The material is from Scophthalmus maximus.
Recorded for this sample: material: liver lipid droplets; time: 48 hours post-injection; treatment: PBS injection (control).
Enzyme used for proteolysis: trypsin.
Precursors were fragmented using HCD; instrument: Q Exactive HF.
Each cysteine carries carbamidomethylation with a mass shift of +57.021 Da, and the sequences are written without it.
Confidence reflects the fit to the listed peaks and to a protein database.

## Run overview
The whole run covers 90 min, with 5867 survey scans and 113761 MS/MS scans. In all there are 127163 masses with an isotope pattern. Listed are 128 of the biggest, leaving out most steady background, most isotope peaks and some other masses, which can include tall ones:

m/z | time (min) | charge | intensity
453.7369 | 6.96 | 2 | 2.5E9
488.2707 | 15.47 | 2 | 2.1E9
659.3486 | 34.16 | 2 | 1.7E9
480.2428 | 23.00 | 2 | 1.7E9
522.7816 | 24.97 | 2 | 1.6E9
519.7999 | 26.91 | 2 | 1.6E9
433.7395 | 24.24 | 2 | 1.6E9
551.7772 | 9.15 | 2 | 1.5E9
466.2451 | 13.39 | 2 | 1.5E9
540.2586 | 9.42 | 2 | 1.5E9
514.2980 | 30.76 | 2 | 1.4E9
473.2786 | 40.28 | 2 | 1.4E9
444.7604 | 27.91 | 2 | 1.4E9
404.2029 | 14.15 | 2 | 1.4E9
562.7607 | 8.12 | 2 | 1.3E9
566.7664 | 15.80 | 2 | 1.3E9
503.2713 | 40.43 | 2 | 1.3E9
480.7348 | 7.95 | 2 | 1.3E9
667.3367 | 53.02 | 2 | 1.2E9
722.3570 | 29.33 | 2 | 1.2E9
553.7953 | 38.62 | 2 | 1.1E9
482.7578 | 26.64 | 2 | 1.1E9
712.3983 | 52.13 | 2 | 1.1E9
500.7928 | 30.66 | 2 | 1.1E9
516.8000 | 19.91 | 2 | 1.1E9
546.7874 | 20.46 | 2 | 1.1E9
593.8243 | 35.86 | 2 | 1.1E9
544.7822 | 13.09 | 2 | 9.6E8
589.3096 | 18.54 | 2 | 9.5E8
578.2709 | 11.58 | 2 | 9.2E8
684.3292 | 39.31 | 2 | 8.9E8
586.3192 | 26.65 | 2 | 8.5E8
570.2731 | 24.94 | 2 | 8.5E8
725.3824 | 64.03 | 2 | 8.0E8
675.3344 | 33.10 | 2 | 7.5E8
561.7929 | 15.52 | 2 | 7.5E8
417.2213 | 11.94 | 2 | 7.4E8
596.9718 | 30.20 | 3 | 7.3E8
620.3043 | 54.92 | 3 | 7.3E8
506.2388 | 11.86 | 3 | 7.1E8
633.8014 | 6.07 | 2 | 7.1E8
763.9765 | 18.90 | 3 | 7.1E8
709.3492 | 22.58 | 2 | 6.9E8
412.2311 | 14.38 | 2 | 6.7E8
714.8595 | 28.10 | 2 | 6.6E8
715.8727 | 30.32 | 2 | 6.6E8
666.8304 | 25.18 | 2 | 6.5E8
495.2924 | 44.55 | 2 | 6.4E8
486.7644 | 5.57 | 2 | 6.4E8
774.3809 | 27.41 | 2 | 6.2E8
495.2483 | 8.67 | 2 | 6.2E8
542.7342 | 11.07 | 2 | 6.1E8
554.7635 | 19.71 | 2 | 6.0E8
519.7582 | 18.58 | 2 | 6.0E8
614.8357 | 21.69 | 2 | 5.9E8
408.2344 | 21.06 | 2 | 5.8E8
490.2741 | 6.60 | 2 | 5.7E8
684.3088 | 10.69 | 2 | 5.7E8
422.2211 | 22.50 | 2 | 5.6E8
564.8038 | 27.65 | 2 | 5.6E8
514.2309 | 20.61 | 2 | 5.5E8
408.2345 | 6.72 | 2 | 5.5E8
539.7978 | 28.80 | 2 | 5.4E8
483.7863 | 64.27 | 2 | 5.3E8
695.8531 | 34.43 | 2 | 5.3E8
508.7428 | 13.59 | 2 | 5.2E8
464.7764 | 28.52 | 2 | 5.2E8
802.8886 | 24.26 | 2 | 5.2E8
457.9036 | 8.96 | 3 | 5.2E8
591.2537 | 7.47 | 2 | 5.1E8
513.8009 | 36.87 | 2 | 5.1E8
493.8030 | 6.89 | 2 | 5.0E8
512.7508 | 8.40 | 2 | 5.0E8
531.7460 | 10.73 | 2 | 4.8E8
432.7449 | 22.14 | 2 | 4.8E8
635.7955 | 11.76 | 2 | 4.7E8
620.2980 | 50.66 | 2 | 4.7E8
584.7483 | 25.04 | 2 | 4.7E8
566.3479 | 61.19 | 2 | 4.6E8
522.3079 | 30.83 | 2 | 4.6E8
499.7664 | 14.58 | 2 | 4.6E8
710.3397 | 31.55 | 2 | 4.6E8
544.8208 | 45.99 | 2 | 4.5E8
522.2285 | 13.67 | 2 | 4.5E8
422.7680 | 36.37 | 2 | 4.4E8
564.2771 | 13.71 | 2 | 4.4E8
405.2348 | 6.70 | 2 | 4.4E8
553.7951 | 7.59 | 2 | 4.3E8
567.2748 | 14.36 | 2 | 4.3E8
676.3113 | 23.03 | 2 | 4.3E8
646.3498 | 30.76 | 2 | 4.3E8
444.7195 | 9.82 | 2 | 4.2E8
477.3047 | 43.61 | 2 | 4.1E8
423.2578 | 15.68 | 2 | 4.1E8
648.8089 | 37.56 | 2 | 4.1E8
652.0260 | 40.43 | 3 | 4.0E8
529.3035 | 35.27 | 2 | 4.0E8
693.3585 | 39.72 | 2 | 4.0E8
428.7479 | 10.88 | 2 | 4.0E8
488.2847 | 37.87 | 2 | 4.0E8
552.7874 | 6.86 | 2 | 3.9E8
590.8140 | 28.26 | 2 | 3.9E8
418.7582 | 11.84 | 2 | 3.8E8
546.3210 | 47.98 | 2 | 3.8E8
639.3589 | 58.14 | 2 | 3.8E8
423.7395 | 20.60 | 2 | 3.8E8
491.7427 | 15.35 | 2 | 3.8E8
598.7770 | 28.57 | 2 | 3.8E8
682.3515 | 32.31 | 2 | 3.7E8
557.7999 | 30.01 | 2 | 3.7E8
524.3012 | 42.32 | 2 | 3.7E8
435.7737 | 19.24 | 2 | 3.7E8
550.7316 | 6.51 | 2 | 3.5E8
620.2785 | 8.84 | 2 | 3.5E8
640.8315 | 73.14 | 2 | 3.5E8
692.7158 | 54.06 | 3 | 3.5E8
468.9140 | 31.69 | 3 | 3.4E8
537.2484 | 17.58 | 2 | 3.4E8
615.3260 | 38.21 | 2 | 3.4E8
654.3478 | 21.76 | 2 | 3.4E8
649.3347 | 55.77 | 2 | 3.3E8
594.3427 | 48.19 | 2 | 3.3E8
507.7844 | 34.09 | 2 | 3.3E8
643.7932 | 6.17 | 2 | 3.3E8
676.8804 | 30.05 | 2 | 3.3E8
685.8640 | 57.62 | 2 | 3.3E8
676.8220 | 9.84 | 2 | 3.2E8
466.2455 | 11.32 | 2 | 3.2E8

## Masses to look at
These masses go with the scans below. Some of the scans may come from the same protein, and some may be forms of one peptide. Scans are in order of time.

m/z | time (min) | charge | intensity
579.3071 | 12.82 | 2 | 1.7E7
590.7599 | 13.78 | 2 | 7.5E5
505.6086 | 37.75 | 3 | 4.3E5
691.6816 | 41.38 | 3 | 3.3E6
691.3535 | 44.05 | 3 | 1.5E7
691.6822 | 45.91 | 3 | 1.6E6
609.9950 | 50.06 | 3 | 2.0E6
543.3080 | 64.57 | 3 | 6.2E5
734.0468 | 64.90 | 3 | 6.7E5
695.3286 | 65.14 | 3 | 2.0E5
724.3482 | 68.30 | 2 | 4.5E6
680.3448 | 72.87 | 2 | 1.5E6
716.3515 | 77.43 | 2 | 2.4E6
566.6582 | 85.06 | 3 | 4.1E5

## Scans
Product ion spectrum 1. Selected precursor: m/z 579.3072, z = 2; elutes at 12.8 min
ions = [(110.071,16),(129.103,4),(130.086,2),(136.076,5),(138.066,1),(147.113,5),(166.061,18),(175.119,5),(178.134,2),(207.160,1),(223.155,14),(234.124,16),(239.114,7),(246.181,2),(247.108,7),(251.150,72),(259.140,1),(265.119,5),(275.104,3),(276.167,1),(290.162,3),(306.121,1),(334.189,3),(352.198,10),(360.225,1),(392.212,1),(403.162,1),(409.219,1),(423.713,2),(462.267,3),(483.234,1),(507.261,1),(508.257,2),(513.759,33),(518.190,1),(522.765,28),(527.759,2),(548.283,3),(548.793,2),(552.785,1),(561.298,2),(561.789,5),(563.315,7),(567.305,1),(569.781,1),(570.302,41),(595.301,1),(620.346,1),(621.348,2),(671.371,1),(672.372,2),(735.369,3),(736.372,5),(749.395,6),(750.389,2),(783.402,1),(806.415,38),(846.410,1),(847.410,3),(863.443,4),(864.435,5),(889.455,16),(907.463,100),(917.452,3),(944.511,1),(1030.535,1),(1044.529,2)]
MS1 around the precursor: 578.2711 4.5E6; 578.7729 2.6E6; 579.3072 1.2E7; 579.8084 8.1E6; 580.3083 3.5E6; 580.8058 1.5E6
Peaks accounted for:
y1+ +R	175.12
y2+ +T	276.17
y4+ +SV	462.27
y5+ +T	563.32
y6+ +W	749.40
y7+ +G	806.42
y8+ +T	907.46
y9+ +H	1044.53
y9++	522.77
b2+ +LH	251.15
b3+ +T	352.20
b4+ +G	409.22
b5+ +W	595.30
y2-NH3+	259.14
y8-H2O+	889.46
y9-H2O++	513.76
b3-H2O+	334.19
b8-H2O+	864.44
a2+	223.16
a5+	567.31
prec-H2O++	570.30
int(HT)	239.11
imm(H)	110.07
Best hit: LHTGWTSVTR
Confidence in the match: 0.99
Probably mixed in: EYQDLM[Oxidation]NVK/2 at m/z 578.27, with y1+ 147.11, y2+ 246.18, y3+ 360.23, y4+ 507.26, y5+ 620.35, y6+ 735.37

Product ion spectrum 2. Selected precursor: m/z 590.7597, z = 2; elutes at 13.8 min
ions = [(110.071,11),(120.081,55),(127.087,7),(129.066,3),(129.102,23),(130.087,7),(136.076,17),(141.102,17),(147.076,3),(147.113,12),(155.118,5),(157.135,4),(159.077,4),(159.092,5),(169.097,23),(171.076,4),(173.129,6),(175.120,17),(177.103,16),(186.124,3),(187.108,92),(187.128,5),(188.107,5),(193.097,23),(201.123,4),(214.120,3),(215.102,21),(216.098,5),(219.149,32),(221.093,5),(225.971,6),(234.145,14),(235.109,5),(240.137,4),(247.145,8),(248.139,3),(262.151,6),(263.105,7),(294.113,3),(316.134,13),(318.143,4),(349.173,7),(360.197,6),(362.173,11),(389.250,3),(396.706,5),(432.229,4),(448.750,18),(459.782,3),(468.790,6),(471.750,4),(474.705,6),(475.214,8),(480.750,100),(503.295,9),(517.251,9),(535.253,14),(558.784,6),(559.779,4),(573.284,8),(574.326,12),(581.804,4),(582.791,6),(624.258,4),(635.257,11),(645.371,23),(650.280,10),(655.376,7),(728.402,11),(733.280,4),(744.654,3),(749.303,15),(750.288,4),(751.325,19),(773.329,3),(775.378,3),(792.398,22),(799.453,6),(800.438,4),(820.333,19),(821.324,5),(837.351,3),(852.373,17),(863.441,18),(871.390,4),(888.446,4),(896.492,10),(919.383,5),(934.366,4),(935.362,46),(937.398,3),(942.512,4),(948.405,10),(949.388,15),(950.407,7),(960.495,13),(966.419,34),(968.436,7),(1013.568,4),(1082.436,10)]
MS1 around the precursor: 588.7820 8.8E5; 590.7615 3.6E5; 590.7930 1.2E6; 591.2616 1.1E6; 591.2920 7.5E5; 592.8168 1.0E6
Peaks accounted for:
y1+ +K	147.11
y2+ +S	234.15
y3+ +D	349.17
y4+ +W	535.25
y5+ +D	650.28
y6+ +T	751.33
y7+ +T	852.37
y8+ +N	966.42
b2+ +DV	215.10
y1-H2O+	129.10
y1-NH3+	130.09
y8-H2O+	948.41
y8-NH3+	949.39
y8-H2O++	474.71
a2+	187.11
imm(W)	159.09
Best hit: DVNTTDWDSK
Confidence in the match: 0.99

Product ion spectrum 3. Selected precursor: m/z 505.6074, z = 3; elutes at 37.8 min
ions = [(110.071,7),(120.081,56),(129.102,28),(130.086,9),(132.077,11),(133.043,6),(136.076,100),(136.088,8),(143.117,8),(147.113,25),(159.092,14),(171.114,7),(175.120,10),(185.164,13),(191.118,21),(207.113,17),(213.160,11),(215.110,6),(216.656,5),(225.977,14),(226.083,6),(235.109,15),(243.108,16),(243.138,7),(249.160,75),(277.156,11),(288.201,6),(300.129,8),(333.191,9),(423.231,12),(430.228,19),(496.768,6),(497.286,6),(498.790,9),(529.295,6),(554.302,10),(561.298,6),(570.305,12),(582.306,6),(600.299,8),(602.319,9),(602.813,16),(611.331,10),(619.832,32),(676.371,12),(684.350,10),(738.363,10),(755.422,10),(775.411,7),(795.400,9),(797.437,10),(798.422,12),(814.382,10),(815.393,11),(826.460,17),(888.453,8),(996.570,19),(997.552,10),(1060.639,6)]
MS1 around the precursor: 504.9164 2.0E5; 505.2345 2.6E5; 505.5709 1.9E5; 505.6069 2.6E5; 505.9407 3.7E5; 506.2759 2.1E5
Peaks accounted for:
y1+ +K	147.11
y2+ +W	333.19
y6+	755.42
y7+ +A	826.46
y9+ +GI	996.57
y9++	498.79
y11++ +NQ	619.83
y12++ +I	676.37
b2+ +YI	277.16
y1-H2O+	129.10
y1-NH3+	130.09
y10-NH3++	554.30
y11-NH3++	611.33
a2+	249.16
int(GI-CO)	143.12
int(GI)	171.11
int(NQ)	243.11
int(NQG)	300.13
imm(H)	110.07
imm(Y)	136.08
imm(W)	159.09
Best hit: YINQGIAHALTWK
Confidence in the match: 0.99

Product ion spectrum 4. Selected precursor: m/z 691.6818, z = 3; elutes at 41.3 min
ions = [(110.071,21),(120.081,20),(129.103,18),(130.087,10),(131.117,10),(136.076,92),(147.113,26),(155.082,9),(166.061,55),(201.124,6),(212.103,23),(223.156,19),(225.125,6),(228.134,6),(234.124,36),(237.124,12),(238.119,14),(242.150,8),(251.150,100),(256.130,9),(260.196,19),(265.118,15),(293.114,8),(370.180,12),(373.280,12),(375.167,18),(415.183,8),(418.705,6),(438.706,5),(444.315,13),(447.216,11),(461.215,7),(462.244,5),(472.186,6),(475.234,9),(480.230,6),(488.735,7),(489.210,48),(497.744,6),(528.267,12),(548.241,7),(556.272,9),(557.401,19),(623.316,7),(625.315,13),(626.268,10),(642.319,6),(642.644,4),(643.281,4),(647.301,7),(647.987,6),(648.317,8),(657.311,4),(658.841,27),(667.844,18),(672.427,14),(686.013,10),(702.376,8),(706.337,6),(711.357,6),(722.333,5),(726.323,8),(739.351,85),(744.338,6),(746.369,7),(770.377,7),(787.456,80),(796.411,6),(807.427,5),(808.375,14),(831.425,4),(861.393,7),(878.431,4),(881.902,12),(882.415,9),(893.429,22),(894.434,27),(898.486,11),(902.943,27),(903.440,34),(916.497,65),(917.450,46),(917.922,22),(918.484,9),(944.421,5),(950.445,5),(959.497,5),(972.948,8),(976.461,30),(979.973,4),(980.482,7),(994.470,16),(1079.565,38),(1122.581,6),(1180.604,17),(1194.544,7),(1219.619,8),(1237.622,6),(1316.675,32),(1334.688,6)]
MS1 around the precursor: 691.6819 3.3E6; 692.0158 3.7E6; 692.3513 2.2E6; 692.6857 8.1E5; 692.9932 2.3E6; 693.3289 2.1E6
Peaks accounted for:
y1+ +K	147.11
y2+ +L	260.20
y3+ +L	373.28
y4+ +A	444.32
y5+ +I	557.40
y6+ +D	672.43
y7+ +N[Deamidated]	787.46
y8+ +E	916.50
y9+ +Y	1079.57
y10+ +T	1180.60
y11+ +G	1237.62
y12+ +P	1334.69
y12++	667.84
y17++	980.48
b2+ +IH	251.15
b4+ +PN	462.24
b5+ +Y	625.32
b6+ +N	739.35
b6++	370.18
b7++ +P	418.71
b8+ +G	893.43
b8++	447.22
b9+ +T	994.47
b9++	497.74
y1-H2O+	129.10
y1-NH3+	130.09
y8-H2O+	898.49
y11-H2O+	1219.62
y12-H2O+	1316.68
y12-H2O++	658.84
y16-H2O++	902.94
y16-NH3++	903.44
b6-NH3+	722.33
b8-NH3++	438.71
b9-H2O+	976.46
b9-H2O++	488.74
a2+	223.16
a6+	711.36
prec-NH3+++	686.01
int(PG)	155.08
int(PN)	212.10
int(TY-CO)	237.12
int(PGT-H2O)	238.12
int(PGT)	256.13
int(TY)	265.12
int(YE)	293.11
int(PNY)	375.17
int(N[Deamidated]DIA)	415.18
int(PNYN)	489.21
int(PNYNPG)	643.28
imm(H)	110.07
imm(Y)	136.08
Best hit: IHPNYNPGTYEN[Deamidated]DIALLK
Confidence in the match: 0.99

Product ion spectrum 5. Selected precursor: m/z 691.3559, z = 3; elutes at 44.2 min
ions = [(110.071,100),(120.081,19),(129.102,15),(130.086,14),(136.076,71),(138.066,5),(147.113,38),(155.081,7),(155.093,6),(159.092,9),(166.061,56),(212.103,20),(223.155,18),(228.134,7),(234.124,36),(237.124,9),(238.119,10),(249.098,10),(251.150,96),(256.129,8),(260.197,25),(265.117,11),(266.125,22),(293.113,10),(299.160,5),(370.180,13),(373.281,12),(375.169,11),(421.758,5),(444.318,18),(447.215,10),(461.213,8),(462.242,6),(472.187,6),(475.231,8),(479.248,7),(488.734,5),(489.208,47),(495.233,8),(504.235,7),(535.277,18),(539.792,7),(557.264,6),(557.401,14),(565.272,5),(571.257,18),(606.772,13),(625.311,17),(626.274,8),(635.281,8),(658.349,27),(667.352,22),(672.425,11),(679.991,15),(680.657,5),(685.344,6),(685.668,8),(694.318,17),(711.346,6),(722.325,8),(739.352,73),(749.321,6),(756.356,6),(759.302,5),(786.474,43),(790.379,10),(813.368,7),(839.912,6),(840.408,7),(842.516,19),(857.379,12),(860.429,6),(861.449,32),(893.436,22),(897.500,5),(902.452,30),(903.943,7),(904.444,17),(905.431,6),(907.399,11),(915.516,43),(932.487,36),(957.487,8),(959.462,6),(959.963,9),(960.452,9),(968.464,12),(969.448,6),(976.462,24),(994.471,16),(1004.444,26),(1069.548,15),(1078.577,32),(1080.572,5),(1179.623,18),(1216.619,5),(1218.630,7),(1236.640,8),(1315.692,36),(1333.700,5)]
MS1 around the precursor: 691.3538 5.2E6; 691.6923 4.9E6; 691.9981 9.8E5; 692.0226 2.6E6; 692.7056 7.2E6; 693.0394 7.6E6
Against scan 4, the neutral mass is about 0.98 Da lighter. The peaks in common include scan 4's b8++, b9+, y1+, y2+, y3+, y4+, y5+ and y6+. Moved by the same mass: scan 4's y7+ to 786.47, y8+ to 915.52, y9+ to 1078.58, y10+ to 1179.62, y11+ to 1236.64.
Peaks accounted for:
y1+ +K	147.11
y2+ +L	260.20
y3+ +L	373.28
y4+ +A	444.32
y5+ +I	557.40
y6+ +D	672.43
y7+ +N	786.47
y8+ +E	915.52
y9+ +Y	1078.58
y9++	539.79
y10+ +T	1179.62
y11+ +G	1236.64
y12+ +P	1333.70
y12++	667.35
b2+ +IH	251.15
b4+ +PN	462.24
b5+ +Y	625.31
b6+ +N	739.35
b6++	370.18
b8++ +PG	447.22
b9+ +T	994.47
y1-H2O+	129.10
y1-NH3+	130.09
y8-H2O+	897.50
y11-H2O+	1218.63
y12-H2O+	1315.69
y12-H2O++	658.35
y16-H2O++	902.45
b6-NH3+	722.33
b9-H2O+	976.46
b9-H2O++	488.73
b11-NH3++	635.28
b13-H2O++	749.32
a2+	223.16
prec-H2O+++	685.34
int(PG)	155.08
int(PN)	212.10
int(TY-CO)	237.12
int(PGT-H2O)	238.12
int(PGT)	256.13
int(TY)	265.12
int(YE)	293.11
int(PNY)	375.17
int(PNYN)	489.21
imm(H)	110.07
imm(Y)	136.08
Best hit: IHPNYNPGTYENDIALLK
Confidence in the match: 0.99
Probably mixed in: HQEVAEYFHAGLENMGLK/3 at m/z 691.66, with b2+ 266.13, b5+ 565.27, b6+ 694.32, b7+ 857.38, y8+ 861.45, y9+ 932.49, b8+ 1004.44, y10+ 1069.55, y11+ 1216.62

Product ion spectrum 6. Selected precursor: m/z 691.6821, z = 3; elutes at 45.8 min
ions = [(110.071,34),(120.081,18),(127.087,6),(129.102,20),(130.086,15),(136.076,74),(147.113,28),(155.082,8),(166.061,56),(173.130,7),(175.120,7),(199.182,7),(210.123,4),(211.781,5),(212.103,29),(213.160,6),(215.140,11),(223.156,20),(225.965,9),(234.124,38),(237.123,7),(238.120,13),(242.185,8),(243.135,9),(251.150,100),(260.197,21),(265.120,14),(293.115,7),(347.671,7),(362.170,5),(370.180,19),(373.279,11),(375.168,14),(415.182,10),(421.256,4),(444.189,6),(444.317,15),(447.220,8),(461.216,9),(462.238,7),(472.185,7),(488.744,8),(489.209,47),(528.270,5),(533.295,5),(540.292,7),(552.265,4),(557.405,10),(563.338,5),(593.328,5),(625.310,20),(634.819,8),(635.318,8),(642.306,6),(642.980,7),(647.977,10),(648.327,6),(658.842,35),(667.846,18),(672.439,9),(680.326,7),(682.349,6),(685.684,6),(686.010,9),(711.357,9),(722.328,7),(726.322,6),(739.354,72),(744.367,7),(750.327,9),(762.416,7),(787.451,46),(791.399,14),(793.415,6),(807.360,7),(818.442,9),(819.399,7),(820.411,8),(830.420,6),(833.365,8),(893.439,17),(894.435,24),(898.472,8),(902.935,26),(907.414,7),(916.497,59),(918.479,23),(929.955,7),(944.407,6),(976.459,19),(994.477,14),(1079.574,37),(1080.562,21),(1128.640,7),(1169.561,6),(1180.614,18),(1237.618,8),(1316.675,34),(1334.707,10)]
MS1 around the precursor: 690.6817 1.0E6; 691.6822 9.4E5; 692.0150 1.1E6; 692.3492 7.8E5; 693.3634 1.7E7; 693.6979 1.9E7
The same precursor as scan 4, but 4 min later. The peaks in common include that scan's y6+, y7+, y8+, y9+, y10+, y11+, y12+ and y12++.
Peaks accounted for:
y1+ +K	147.11
y2+ +L	260.20
y3+ +L	373.28
y4+ +A	444.32
y5+ +I	557.41
y6+ +D	672.44
y7+ +N[Deamidated]	787.45
y8+ +E	916.50
y9+ +Y	1079.57
y9++	540.29
y10+ +T	1180.61
y11+ +G	1237.62
y12+ +P	1334.71
y12++	667.85
b2+ +IH	251.15
b4+ +PN	462.24
b5+ +Y	625.31
b6+ +N	739.35
b6++	370.18
b8+ +PG	893.44
b8++	447.22
b9+ +T	994.48
b16++	907.41
y1-H2O+	129.10
y1-NH3+	130.09
y2-H2O+	242.19
y8-H2O+	898.47
y12-H2O+	1316.68
y12-H2O++	658.84
y16-H2O++	902.94
b6-NH3+	722.33
b9-H2O+	976.46
b9-H2O++	488.74
a2+	223.16
a6+	711.36
prec-H2O+++	685.68
prec-NH3+++	686.01
int(PG-CO)	127.09
int(PG)	155.08
int(PN)	212.10
int(TY-CO)	237.12
int(TY)	265.12
int(YE)	293.12
int(PNY)	375.17
int(N[Deamidated]DIA)	415.18
int(PNYN)	489.21
imm(H)	110.07
imm(Y)	136.08
Best hit: IHPNYNPGTYEN[Deamidated]DIALLK
Confidence in the match: 0.99

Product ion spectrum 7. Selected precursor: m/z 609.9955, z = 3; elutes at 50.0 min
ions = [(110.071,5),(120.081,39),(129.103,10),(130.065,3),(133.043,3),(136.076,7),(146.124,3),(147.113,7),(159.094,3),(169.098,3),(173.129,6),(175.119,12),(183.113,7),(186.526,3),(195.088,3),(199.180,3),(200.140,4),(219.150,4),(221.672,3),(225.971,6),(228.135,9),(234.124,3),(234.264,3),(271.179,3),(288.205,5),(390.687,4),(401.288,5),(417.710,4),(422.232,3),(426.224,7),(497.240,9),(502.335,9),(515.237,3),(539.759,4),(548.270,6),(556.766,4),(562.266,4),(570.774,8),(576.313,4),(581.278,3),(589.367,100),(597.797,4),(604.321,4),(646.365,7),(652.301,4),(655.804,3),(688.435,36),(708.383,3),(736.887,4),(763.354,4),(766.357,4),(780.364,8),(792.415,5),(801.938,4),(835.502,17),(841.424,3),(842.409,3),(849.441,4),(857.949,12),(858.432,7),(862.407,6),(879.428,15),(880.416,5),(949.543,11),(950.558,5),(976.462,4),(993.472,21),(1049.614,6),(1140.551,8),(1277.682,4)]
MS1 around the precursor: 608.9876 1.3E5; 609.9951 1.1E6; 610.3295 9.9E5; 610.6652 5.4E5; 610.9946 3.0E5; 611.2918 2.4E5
Peaks accounted for:
y1+ +R	175.12
y2+ +L	288.21
y3+ +L	401.29
y4+ +T	502.34
y5+ +S	589.37
y6+ +V	688.44
y7+ +F	835.50
y8+ +N	949.54
y15++	857.95
b2+ +LN	228.14
b6+	652.30
b7+ +Q	780.36
b7++	390.69
b8+ +V	879.43
b9+ +N	993.47
b9++	497.24
b10+ +F	1140.55
b10++	570.77
y2-NH3+	271.18
y14-NH3++	792.42
y15-NH3++	849.44
b8-NH3+	862.41
b9-NH3+	976.46
b10-NH3++	562.27
a2+	200.14
prec-NH3+++	604.32
int(GH)	195.09
imm(H)	110.07
imm(F)	120.08
Best hit: LNEGHTQVNFVSTLLR
Confidence in the match: 0.99

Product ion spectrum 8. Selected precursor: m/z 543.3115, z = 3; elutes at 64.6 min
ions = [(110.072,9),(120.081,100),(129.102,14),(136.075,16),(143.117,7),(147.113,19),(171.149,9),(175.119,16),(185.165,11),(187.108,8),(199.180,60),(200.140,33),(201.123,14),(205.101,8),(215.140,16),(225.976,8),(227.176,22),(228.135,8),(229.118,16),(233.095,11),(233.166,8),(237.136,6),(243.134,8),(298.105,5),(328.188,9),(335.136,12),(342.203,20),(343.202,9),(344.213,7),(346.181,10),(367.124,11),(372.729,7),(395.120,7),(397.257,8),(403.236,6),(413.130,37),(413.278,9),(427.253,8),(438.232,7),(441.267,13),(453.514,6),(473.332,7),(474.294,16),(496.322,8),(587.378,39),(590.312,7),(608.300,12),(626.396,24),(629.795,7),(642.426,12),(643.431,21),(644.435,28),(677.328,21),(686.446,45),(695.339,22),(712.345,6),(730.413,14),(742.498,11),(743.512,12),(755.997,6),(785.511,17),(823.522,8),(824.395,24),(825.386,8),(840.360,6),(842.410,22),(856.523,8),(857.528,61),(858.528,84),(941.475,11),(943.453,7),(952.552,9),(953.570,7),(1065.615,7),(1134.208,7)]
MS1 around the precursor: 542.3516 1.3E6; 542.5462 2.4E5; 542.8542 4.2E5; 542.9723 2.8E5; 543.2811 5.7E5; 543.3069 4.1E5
Peaks accounted for:
y1+ +K	147.11
y4+ +DLV	474.29
y5+ +I	587.38
y6+ +V	686.45
y7+ +V	785.51
b2+ +VH	237.14
b5+ +LEE	608.30
b6+ +S	695.34
b7+ +F	842.41
b8+ +V	941.48
y1-H2O+	129.10
b6-H2O+	677.33
b7-H2O+	824.40
int(VID)	328.19
int(IDL)	342.20
imm(H)	110.07
imm(F)	120.08
Best hit: VHLEESFVVIDLVK selected as M+1
Confidence in the match: 0.99

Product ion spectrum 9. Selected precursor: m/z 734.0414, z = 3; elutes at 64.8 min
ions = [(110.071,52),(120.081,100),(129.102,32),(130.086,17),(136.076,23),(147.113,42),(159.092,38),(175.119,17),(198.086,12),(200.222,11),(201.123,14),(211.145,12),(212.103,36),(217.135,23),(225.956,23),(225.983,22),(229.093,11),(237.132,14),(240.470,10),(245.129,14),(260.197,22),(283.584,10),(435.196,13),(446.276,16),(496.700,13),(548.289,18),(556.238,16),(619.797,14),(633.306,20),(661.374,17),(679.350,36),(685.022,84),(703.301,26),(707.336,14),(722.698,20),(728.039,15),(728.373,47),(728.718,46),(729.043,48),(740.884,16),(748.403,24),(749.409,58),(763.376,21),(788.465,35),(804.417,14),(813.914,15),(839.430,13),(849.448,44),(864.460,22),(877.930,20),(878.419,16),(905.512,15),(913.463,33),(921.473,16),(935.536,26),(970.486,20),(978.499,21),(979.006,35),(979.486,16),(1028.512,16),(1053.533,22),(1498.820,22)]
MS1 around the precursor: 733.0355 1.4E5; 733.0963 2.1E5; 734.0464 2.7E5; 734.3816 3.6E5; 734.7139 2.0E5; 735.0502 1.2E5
Peaks accounted for:
y1+ +K	147.11
y2+ +L	260.20
y3+ +W	446.28
y6+ +ITQ	788.47
y7+ +F	935.54
y12++	749.41
y14++ +TE	864.46
y15++ +N	921.47
y16++ +N	978.50
y17+++ +P	685.02
b2+ +FP	245.13
b6+	703.30
b11++	633.31
b13++ +FI	763.38
b15++ +TQ	877.93
y1-H2O+	129.10
y1-NH3+	130.09
a2+	217.14
prec-H2O+++	728.04
prec-NH3+++	728.37
int(PI)	211.15
int(PN)	212.10
int(NN)	229.09
int(PNNTE)	556.24
imm(H)	110.07
imm(F)	120.08
imm(W)	159.09
y16++ iso1	979.01
Best hit: FPNNTEPITNHFITQWLK
Confidence in the match: 0.99

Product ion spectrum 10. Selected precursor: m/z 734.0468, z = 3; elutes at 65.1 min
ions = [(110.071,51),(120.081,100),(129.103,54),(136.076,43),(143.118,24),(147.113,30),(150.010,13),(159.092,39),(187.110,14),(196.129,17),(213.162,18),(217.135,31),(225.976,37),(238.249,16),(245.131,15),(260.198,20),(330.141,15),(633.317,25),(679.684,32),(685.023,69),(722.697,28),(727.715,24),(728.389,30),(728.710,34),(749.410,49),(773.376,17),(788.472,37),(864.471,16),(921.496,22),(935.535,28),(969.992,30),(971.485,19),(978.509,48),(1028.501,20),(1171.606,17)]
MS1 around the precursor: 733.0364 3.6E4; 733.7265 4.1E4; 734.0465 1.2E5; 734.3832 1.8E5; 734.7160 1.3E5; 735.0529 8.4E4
Same precursor as scan 9 and at about the same time. Recurring here: scan 9's y1+, y2+, y6+, y7+, y12++, y14++, y16++ and y17+++.
Peaks accounted for:
y1+ +K	147.11
y2+ +L	260.20
y6+	788.47
y7+ +F	935.54
y12++	749.41
y14++ +TE	864.47
y15++ +N	921.50
y16++ +N	978.51
y17+++ +P	685.02
b2+ +FP	245.13
y1-H2O+	129.10
y16-NH3++	969.99
a2+	217.14
int(NNT)	330.14
imm(H)	110.07
imm(F)	120.08
imm(W)	159.09
Best hit: FPNNTEPITNHFITQWLK
Confidence in the match: 0.90

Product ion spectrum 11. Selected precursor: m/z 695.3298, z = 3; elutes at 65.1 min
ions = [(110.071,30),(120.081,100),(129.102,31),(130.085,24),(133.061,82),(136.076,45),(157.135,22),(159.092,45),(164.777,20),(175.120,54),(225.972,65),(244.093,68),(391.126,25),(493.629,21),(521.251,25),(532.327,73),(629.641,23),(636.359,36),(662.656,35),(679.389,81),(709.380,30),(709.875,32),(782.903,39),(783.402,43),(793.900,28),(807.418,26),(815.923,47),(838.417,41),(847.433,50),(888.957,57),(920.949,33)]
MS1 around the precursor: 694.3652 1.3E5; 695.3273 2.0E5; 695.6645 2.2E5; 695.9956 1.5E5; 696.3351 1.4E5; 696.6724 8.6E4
Peaks accounted for:
y1+ +R	175.12
y4+ +PLF	532.33
y5+ +F	679.39
y11++	709.38
y12++ +F	782.90
y13++ +E	847.43
y14++ +M[Oxidation]	920.95
b2+ +DQ	244.09
b3+ +M[Oxidation]	391.13
y13-H2O++	838.42
imm(H)	110.07
imm(F)	120.08
y11++ iso1	709.88
y12++ iso1	783.40
Best hit: DQM[Oxidation]EFM[Oxidation]LQNHVFPLFR
Confidence in the match: 0.90

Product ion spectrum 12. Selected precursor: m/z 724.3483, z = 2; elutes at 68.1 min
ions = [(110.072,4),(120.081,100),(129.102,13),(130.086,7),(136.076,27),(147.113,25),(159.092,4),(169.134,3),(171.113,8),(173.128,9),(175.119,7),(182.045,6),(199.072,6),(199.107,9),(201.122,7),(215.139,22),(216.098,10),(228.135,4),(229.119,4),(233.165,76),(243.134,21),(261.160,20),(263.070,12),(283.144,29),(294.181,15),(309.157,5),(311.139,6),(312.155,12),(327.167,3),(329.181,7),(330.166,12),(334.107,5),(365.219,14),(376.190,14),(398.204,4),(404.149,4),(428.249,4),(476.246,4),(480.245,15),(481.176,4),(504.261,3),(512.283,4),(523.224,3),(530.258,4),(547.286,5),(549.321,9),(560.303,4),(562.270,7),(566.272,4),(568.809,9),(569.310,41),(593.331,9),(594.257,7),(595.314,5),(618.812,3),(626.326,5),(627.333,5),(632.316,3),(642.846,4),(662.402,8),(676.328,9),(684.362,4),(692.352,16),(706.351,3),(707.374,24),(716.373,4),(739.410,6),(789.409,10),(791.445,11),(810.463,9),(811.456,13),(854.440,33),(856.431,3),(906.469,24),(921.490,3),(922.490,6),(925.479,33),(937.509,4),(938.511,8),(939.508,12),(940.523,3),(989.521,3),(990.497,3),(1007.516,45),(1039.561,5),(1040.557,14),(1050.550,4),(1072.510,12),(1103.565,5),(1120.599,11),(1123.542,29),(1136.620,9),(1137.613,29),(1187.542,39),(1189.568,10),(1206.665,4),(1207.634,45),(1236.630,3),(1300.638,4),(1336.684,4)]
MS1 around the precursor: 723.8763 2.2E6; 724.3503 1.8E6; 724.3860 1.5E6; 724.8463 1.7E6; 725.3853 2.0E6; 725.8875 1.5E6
Peaks accounted for:
y1+ +K	147.11
y2+ +F	294.18
y3+ +A	365.22
y4+ +D	480.25
y5+ +L	593.33
y6+ +N	707.37
y7+ +F	854.44
y8+ +A	925.48
y9+ +M[Oxidation]	1072.51
y10+ +D	1187.54
y11+ +L	1300.64
b2+ +FL	261.16
b3+ +D	376.19
b4+ +M[Oxidation]	523.22
b5+ +A	594.26
y1-H2O+	129.10
y1-NH3+	130.09
y10-CH4SO+	1123.54
y11-CH4SO+	1236.63
b5-CH4SO+	530.26
a2+	233.17
prec-CH4SO++	692.35
int(DM[Oxidation]A)	334.11
int(DM[Oxidation]AF)	481.18
imm(F)	120.08
Best hit: FLDM[Oxidation]AFNLDAFK
Confidence in the match: 0.99
Probably mixed in: SQLVQQVATINSLLEASQNK/3 at m/z 724.40, with b2+ 216.10, b3+ 329.18, b4+ 428.25, y4+ 476.25, y5+ 547.29, y6+ 676.33, y7+ 789.41, y9+ 989.52, y10+ 1103.57

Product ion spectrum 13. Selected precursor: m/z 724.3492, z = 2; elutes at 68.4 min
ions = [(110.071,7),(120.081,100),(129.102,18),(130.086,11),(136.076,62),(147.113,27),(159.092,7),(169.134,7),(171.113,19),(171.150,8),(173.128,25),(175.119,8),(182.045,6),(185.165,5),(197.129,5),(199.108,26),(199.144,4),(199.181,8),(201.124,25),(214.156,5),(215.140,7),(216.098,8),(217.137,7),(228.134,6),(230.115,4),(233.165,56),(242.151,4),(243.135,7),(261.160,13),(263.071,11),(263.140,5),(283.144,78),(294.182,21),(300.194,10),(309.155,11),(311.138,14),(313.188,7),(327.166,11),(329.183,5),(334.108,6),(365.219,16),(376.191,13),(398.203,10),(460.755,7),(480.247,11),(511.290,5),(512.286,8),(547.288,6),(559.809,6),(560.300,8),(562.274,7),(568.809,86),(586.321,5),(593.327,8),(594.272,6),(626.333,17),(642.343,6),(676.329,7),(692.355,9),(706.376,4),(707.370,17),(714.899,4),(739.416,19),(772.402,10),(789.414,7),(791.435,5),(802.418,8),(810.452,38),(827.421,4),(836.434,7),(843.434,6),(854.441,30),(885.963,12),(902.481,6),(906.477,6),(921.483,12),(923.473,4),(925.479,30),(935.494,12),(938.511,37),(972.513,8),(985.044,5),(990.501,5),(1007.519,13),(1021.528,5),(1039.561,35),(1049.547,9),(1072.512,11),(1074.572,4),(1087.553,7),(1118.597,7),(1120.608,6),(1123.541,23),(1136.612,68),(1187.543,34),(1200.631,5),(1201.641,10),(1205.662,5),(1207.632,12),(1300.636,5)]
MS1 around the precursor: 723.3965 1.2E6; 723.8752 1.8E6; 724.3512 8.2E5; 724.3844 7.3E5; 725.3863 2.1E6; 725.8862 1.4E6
Same precursor as scan 12 and at about the same time. Recurring here: scan 12's y4+, y5+, y6+, y7+, y8+, y9+, y10+ and y11+.
Peaks accounted for:
y1+ +K	147.11
y2+ +F	294.18
y3+ +A	365.22
y4+ +D	480.25
y5+ +L	593.33
y6+ +N	707.37
y7+ +F	854.44
y8+ +A	925.48
y9+ +M[Oxidation]	1072.51
y10+ +D	1187.54
y10++	594.27
y11+ +L	1300.64
b2+ +FL	261.16
b3+ +D	376.19
y1-H2O+	129.10
y1-NH3+	130.09
y7-H2O+	836.43
y10-CH4SO+	1123.54
y10-CH4SO++	562.27
a2+	233.17
prec-CH4SO++	692.36
int(DM[Oxidation]A)	334.11
imm(F)	120.08
Best hit: FLDM[Oxidation]AFNLDAFK
Confidence in the match: 0.99

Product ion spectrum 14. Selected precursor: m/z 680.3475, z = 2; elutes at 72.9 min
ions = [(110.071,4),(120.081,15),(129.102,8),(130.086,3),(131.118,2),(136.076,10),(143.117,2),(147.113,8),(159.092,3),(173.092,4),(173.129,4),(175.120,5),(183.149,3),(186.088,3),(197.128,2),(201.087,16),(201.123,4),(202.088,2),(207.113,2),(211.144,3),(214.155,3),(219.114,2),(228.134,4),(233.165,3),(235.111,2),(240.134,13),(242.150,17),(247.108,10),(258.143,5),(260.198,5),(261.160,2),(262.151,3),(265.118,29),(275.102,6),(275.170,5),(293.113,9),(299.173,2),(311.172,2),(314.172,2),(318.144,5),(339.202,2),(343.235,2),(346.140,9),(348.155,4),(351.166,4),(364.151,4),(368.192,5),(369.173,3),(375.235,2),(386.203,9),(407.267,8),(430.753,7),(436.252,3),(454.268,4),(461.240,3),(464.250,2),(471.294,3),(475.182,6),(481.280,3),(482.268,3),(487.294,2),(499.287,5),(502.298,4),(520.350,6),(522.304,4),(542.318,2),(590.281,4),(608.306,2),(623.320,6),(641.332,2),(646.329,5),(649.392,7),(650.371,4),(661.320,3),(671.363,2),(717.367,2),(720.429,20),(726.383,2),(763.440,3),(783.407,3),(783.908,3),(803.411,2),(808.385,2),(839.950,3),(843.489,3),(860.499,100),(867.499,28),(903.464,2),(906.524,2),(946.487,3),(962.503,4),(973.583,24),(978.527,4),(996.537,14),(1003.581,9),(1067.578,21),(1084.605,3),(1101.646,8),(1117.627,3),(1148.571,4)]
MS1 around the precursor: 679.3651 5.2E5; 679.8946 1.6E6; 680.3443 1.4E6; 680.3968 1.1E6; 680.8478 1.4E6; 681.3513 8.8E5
Peaks accounted for:
y1+ +K	147.11
y2+ +L	260.20
y3+ +F	407.27
y4+ +L	520.35
y5+ +E	649.39
y6+ +A	720.43
y7+ +F	867.50
y8+ +E	996.54
y9+ +A	1067.58
b2+ +EY	293.11
b3+ +A	364.15
y1-H2O+	129.10
y1-NH3+	130.09
y8-H2O+	978.53
b2-H2O+	275.10
b3-H2O+	346.14
b4-H2O+	475.18
a2+	265.12
int(AEL)	314.17
int(AEF)	348.16
int(FAEL)	461.24
imm(F)	120.08
imm(Y)	136.08
Best hit: EYAEFAELFLK
Confidence in the match: 0.99
Probably mixed in: GSLQLPLQFLSR/2 at m/z 679.89, with y1+ 175.12, b3+ 258.14, y2+ 262.15, y3+ 375.24, b4+ 386.20, b5+ 499.29, y4+ 522.30, y7+ 860.50, y8+ 973.58, y9+ 1101.65

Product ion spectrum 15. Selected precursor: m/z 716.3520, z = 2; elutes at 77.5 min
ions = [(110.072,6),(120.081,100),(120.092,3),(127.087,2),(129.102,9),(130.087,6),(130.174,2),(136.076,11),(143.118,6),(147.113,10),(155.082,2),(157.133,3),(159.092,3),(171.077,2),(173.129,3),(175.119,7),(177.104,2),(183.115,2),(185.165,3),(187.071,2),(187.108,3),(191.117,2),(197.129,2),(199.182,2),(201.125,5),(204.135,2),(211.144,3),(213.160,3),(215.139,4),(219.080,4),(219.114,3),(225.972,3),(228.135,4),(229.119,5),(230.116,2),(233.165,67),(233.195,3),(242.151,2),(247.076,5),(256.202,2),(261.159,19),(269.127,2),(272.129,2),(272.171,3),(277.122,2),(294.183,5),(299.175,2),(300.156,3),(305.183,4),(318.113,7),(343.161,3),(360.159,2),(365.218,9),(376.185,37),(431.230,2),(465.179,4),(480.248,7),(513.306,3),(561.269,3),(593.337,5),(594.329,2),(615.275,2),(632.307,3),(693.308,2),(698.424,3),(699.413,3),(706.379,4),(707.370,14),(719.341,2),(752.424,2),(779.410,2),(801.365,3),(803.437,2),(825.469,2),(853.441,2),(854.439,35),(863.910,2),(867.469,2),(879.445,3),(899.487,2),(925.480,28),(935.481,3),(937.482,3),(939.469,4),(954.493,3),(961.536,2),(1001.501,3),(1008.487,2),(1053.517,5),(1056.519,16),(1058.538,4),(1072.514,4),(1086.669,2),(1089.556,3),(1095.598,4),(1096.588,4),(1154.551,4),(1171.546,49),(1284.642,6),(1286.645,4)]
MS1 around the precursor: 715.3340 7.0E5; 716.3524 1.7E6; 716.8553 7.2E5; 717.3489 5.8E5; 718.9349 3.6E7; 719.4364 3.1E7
Relative to scan 12, the neutral mass is about 15.99 Da lighter. Recurring here: scan 12's y1+, y2+, y3+, y4+, y5+, y6+, y7+ and y8+. Moved by the same mass: that scan's y9+ to 1056.52, y10+ to 1171.55, y11+ to 1284.64.
Peaks accounted for:
y1+ +K	147.11
y2+ +F	294.18
y3+ +A	365.22
y4+ +D	480.25
y5+ +L	593.34
y6+ +N	707.37
y7+ +F	854.44
y8+ +A	925.48
y9+ +M	1056.52
y10+ +D	1171.55
y11+ +L	1284.64
b2+ +FL	261.16
b3+ +D	376.19
y1-H2O+	129.10
y1-NH3+	130.09
a2+	233.17
int(DA)	187.07
int(AF-CO)	191.12
int(LD-CO)	201.13
int(DM-CO)	219.08
int(AF)	219.11
int(NL)	228.14
int(LD)	229.12
int(DM)	247.08
int(LDA)	300.16
int(DMA)	318.11
int(NLD)	343.16
int(LDM)	360.16
int(DMAF)	465.18
imm(F)	120.08
Best hit: FLDMAFNLDAFK
Confidence in the match: 0.99

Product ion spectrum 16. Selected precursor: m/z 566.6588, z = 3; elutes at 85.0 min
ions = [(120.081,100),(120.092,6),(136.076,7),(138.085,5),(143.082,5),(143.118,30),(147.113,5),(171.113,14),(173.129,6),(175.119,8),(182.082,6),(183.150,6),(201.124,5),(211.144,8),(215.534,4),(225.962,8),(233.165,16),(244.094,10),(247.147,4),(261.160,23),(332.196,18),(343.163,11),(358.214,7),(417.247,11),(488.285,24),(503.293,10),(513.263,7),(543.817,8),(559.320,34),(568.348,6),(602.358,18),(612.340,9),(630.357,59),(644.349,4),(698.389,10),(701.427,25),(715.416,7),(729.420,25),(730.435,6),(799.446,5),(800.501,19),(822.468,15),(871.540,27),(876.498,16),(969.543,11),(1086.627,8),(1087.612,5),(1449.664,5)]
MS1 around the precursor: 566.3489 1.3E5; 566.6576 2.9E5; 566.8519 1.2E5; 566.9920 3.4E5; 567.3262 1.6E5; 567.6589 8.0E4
Peaks accounted for:
y1+ +R	175.12
y3+ +LE	417.25
y4+ +A	488.29
y5+ +A	559.32
y6+ +A	630.36
y7+ +V	729.42
y8+ +F	876.50
y10+ +PL	1086.63
y10++	543.82
b2+ +GI	171.11
b5+ +DQV	513.26
b6+ +V	612.34
b8+ +PL	822.47
b9+ +F	969.54
a2+	143.12
int(AA)	143.08
int(PL-CO)	183.15
int(PL)	211.14
int(DQ)	244.09
int(DQV)	343.16
int(PLF)	358.21
imm(F)	120.08
Best hit: GIDQVVPLFVAAALER
Confidence in the match: 0.99
Probably mixed in: FLAVVVSALGR/2 at m/z 566.35, with b2+ 261.16, b3+ 332.20, y5+ 503.29, y6+ 602.36, y7+ 701.43, y8+ 800.50, y9+ 871.54

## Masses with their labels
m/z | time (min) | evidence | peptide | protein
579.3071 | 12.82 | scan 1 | LHTGWTSVTR | cfi
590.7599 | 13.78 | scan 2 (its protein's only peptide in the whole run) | DVNTTDWDSK | chmp7 (rests on one peptide)
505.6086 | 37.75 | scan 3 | YINQGIAHALTWK | IPO7
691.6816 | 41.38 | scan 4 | IHPNYNPGTYEN[Deamidated]DIALLK | cfi
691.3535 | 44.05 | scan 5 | IHPNYNPGTYENDIALLK | cfi
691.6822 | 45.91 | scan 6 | IHPNYNPGTYEN[Deamidated]DIALLK | cfi
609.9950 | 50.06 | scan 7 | LNEGHTQVNFVSTLLR | IPO7
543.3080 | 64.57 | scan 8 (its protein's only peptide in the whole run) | VHLEESFVVIDLVK selected as M+1 | chmp7 (rests on one peptide)
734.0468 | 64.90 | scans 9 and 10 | FPNNTEPITNHFITQWLK | IPO7
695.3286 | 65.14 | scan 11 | DQM[Oxidation]EFM[Oxidation]LQNHVFPLFR | IPO7
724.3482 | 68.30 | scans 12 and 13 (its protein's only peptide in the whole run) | FLDM[Oxidation]AFNLDAFK | 2-oxoglutarate dehydrogenase complex component E1 (A0A6A4RTI8) (rests on one peptide)
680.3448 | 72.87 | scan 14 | EYAEFAELFLK | IPO7
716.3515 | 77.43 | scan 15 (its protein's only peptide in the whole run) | FLDMAFNLDAFK | 2-oxoglutarate dehydrogenase complex component E1 (A0A6A4RTI8) (rests on one peptide)
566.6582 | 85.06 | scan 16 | GIDQVVPLFVAAALER | IPO7

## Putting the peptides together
- Scans 1, 4, 5 and 6: 2 peptides of trypsin (cfi, A0A8D3D432). These scans cover residues 494-511 and 649-658 of its 661 residues.
- Scans 2 and 8: 2 peptides of Charged multivesicular body protein 7 (chmp7, A0A2U9BR63). These scans cover residues 31-40 and 132-145 of its 456 residues.
- Scans 3, 7, 9, 10, 11, 14 and 16: 6 peptides of Importin 7 (IPO7, A0A8D3BJ50). These scans cover residues 26-41, 284-294, 328-340, 451-466, 753-768 and 806-823 of its 1079 residues.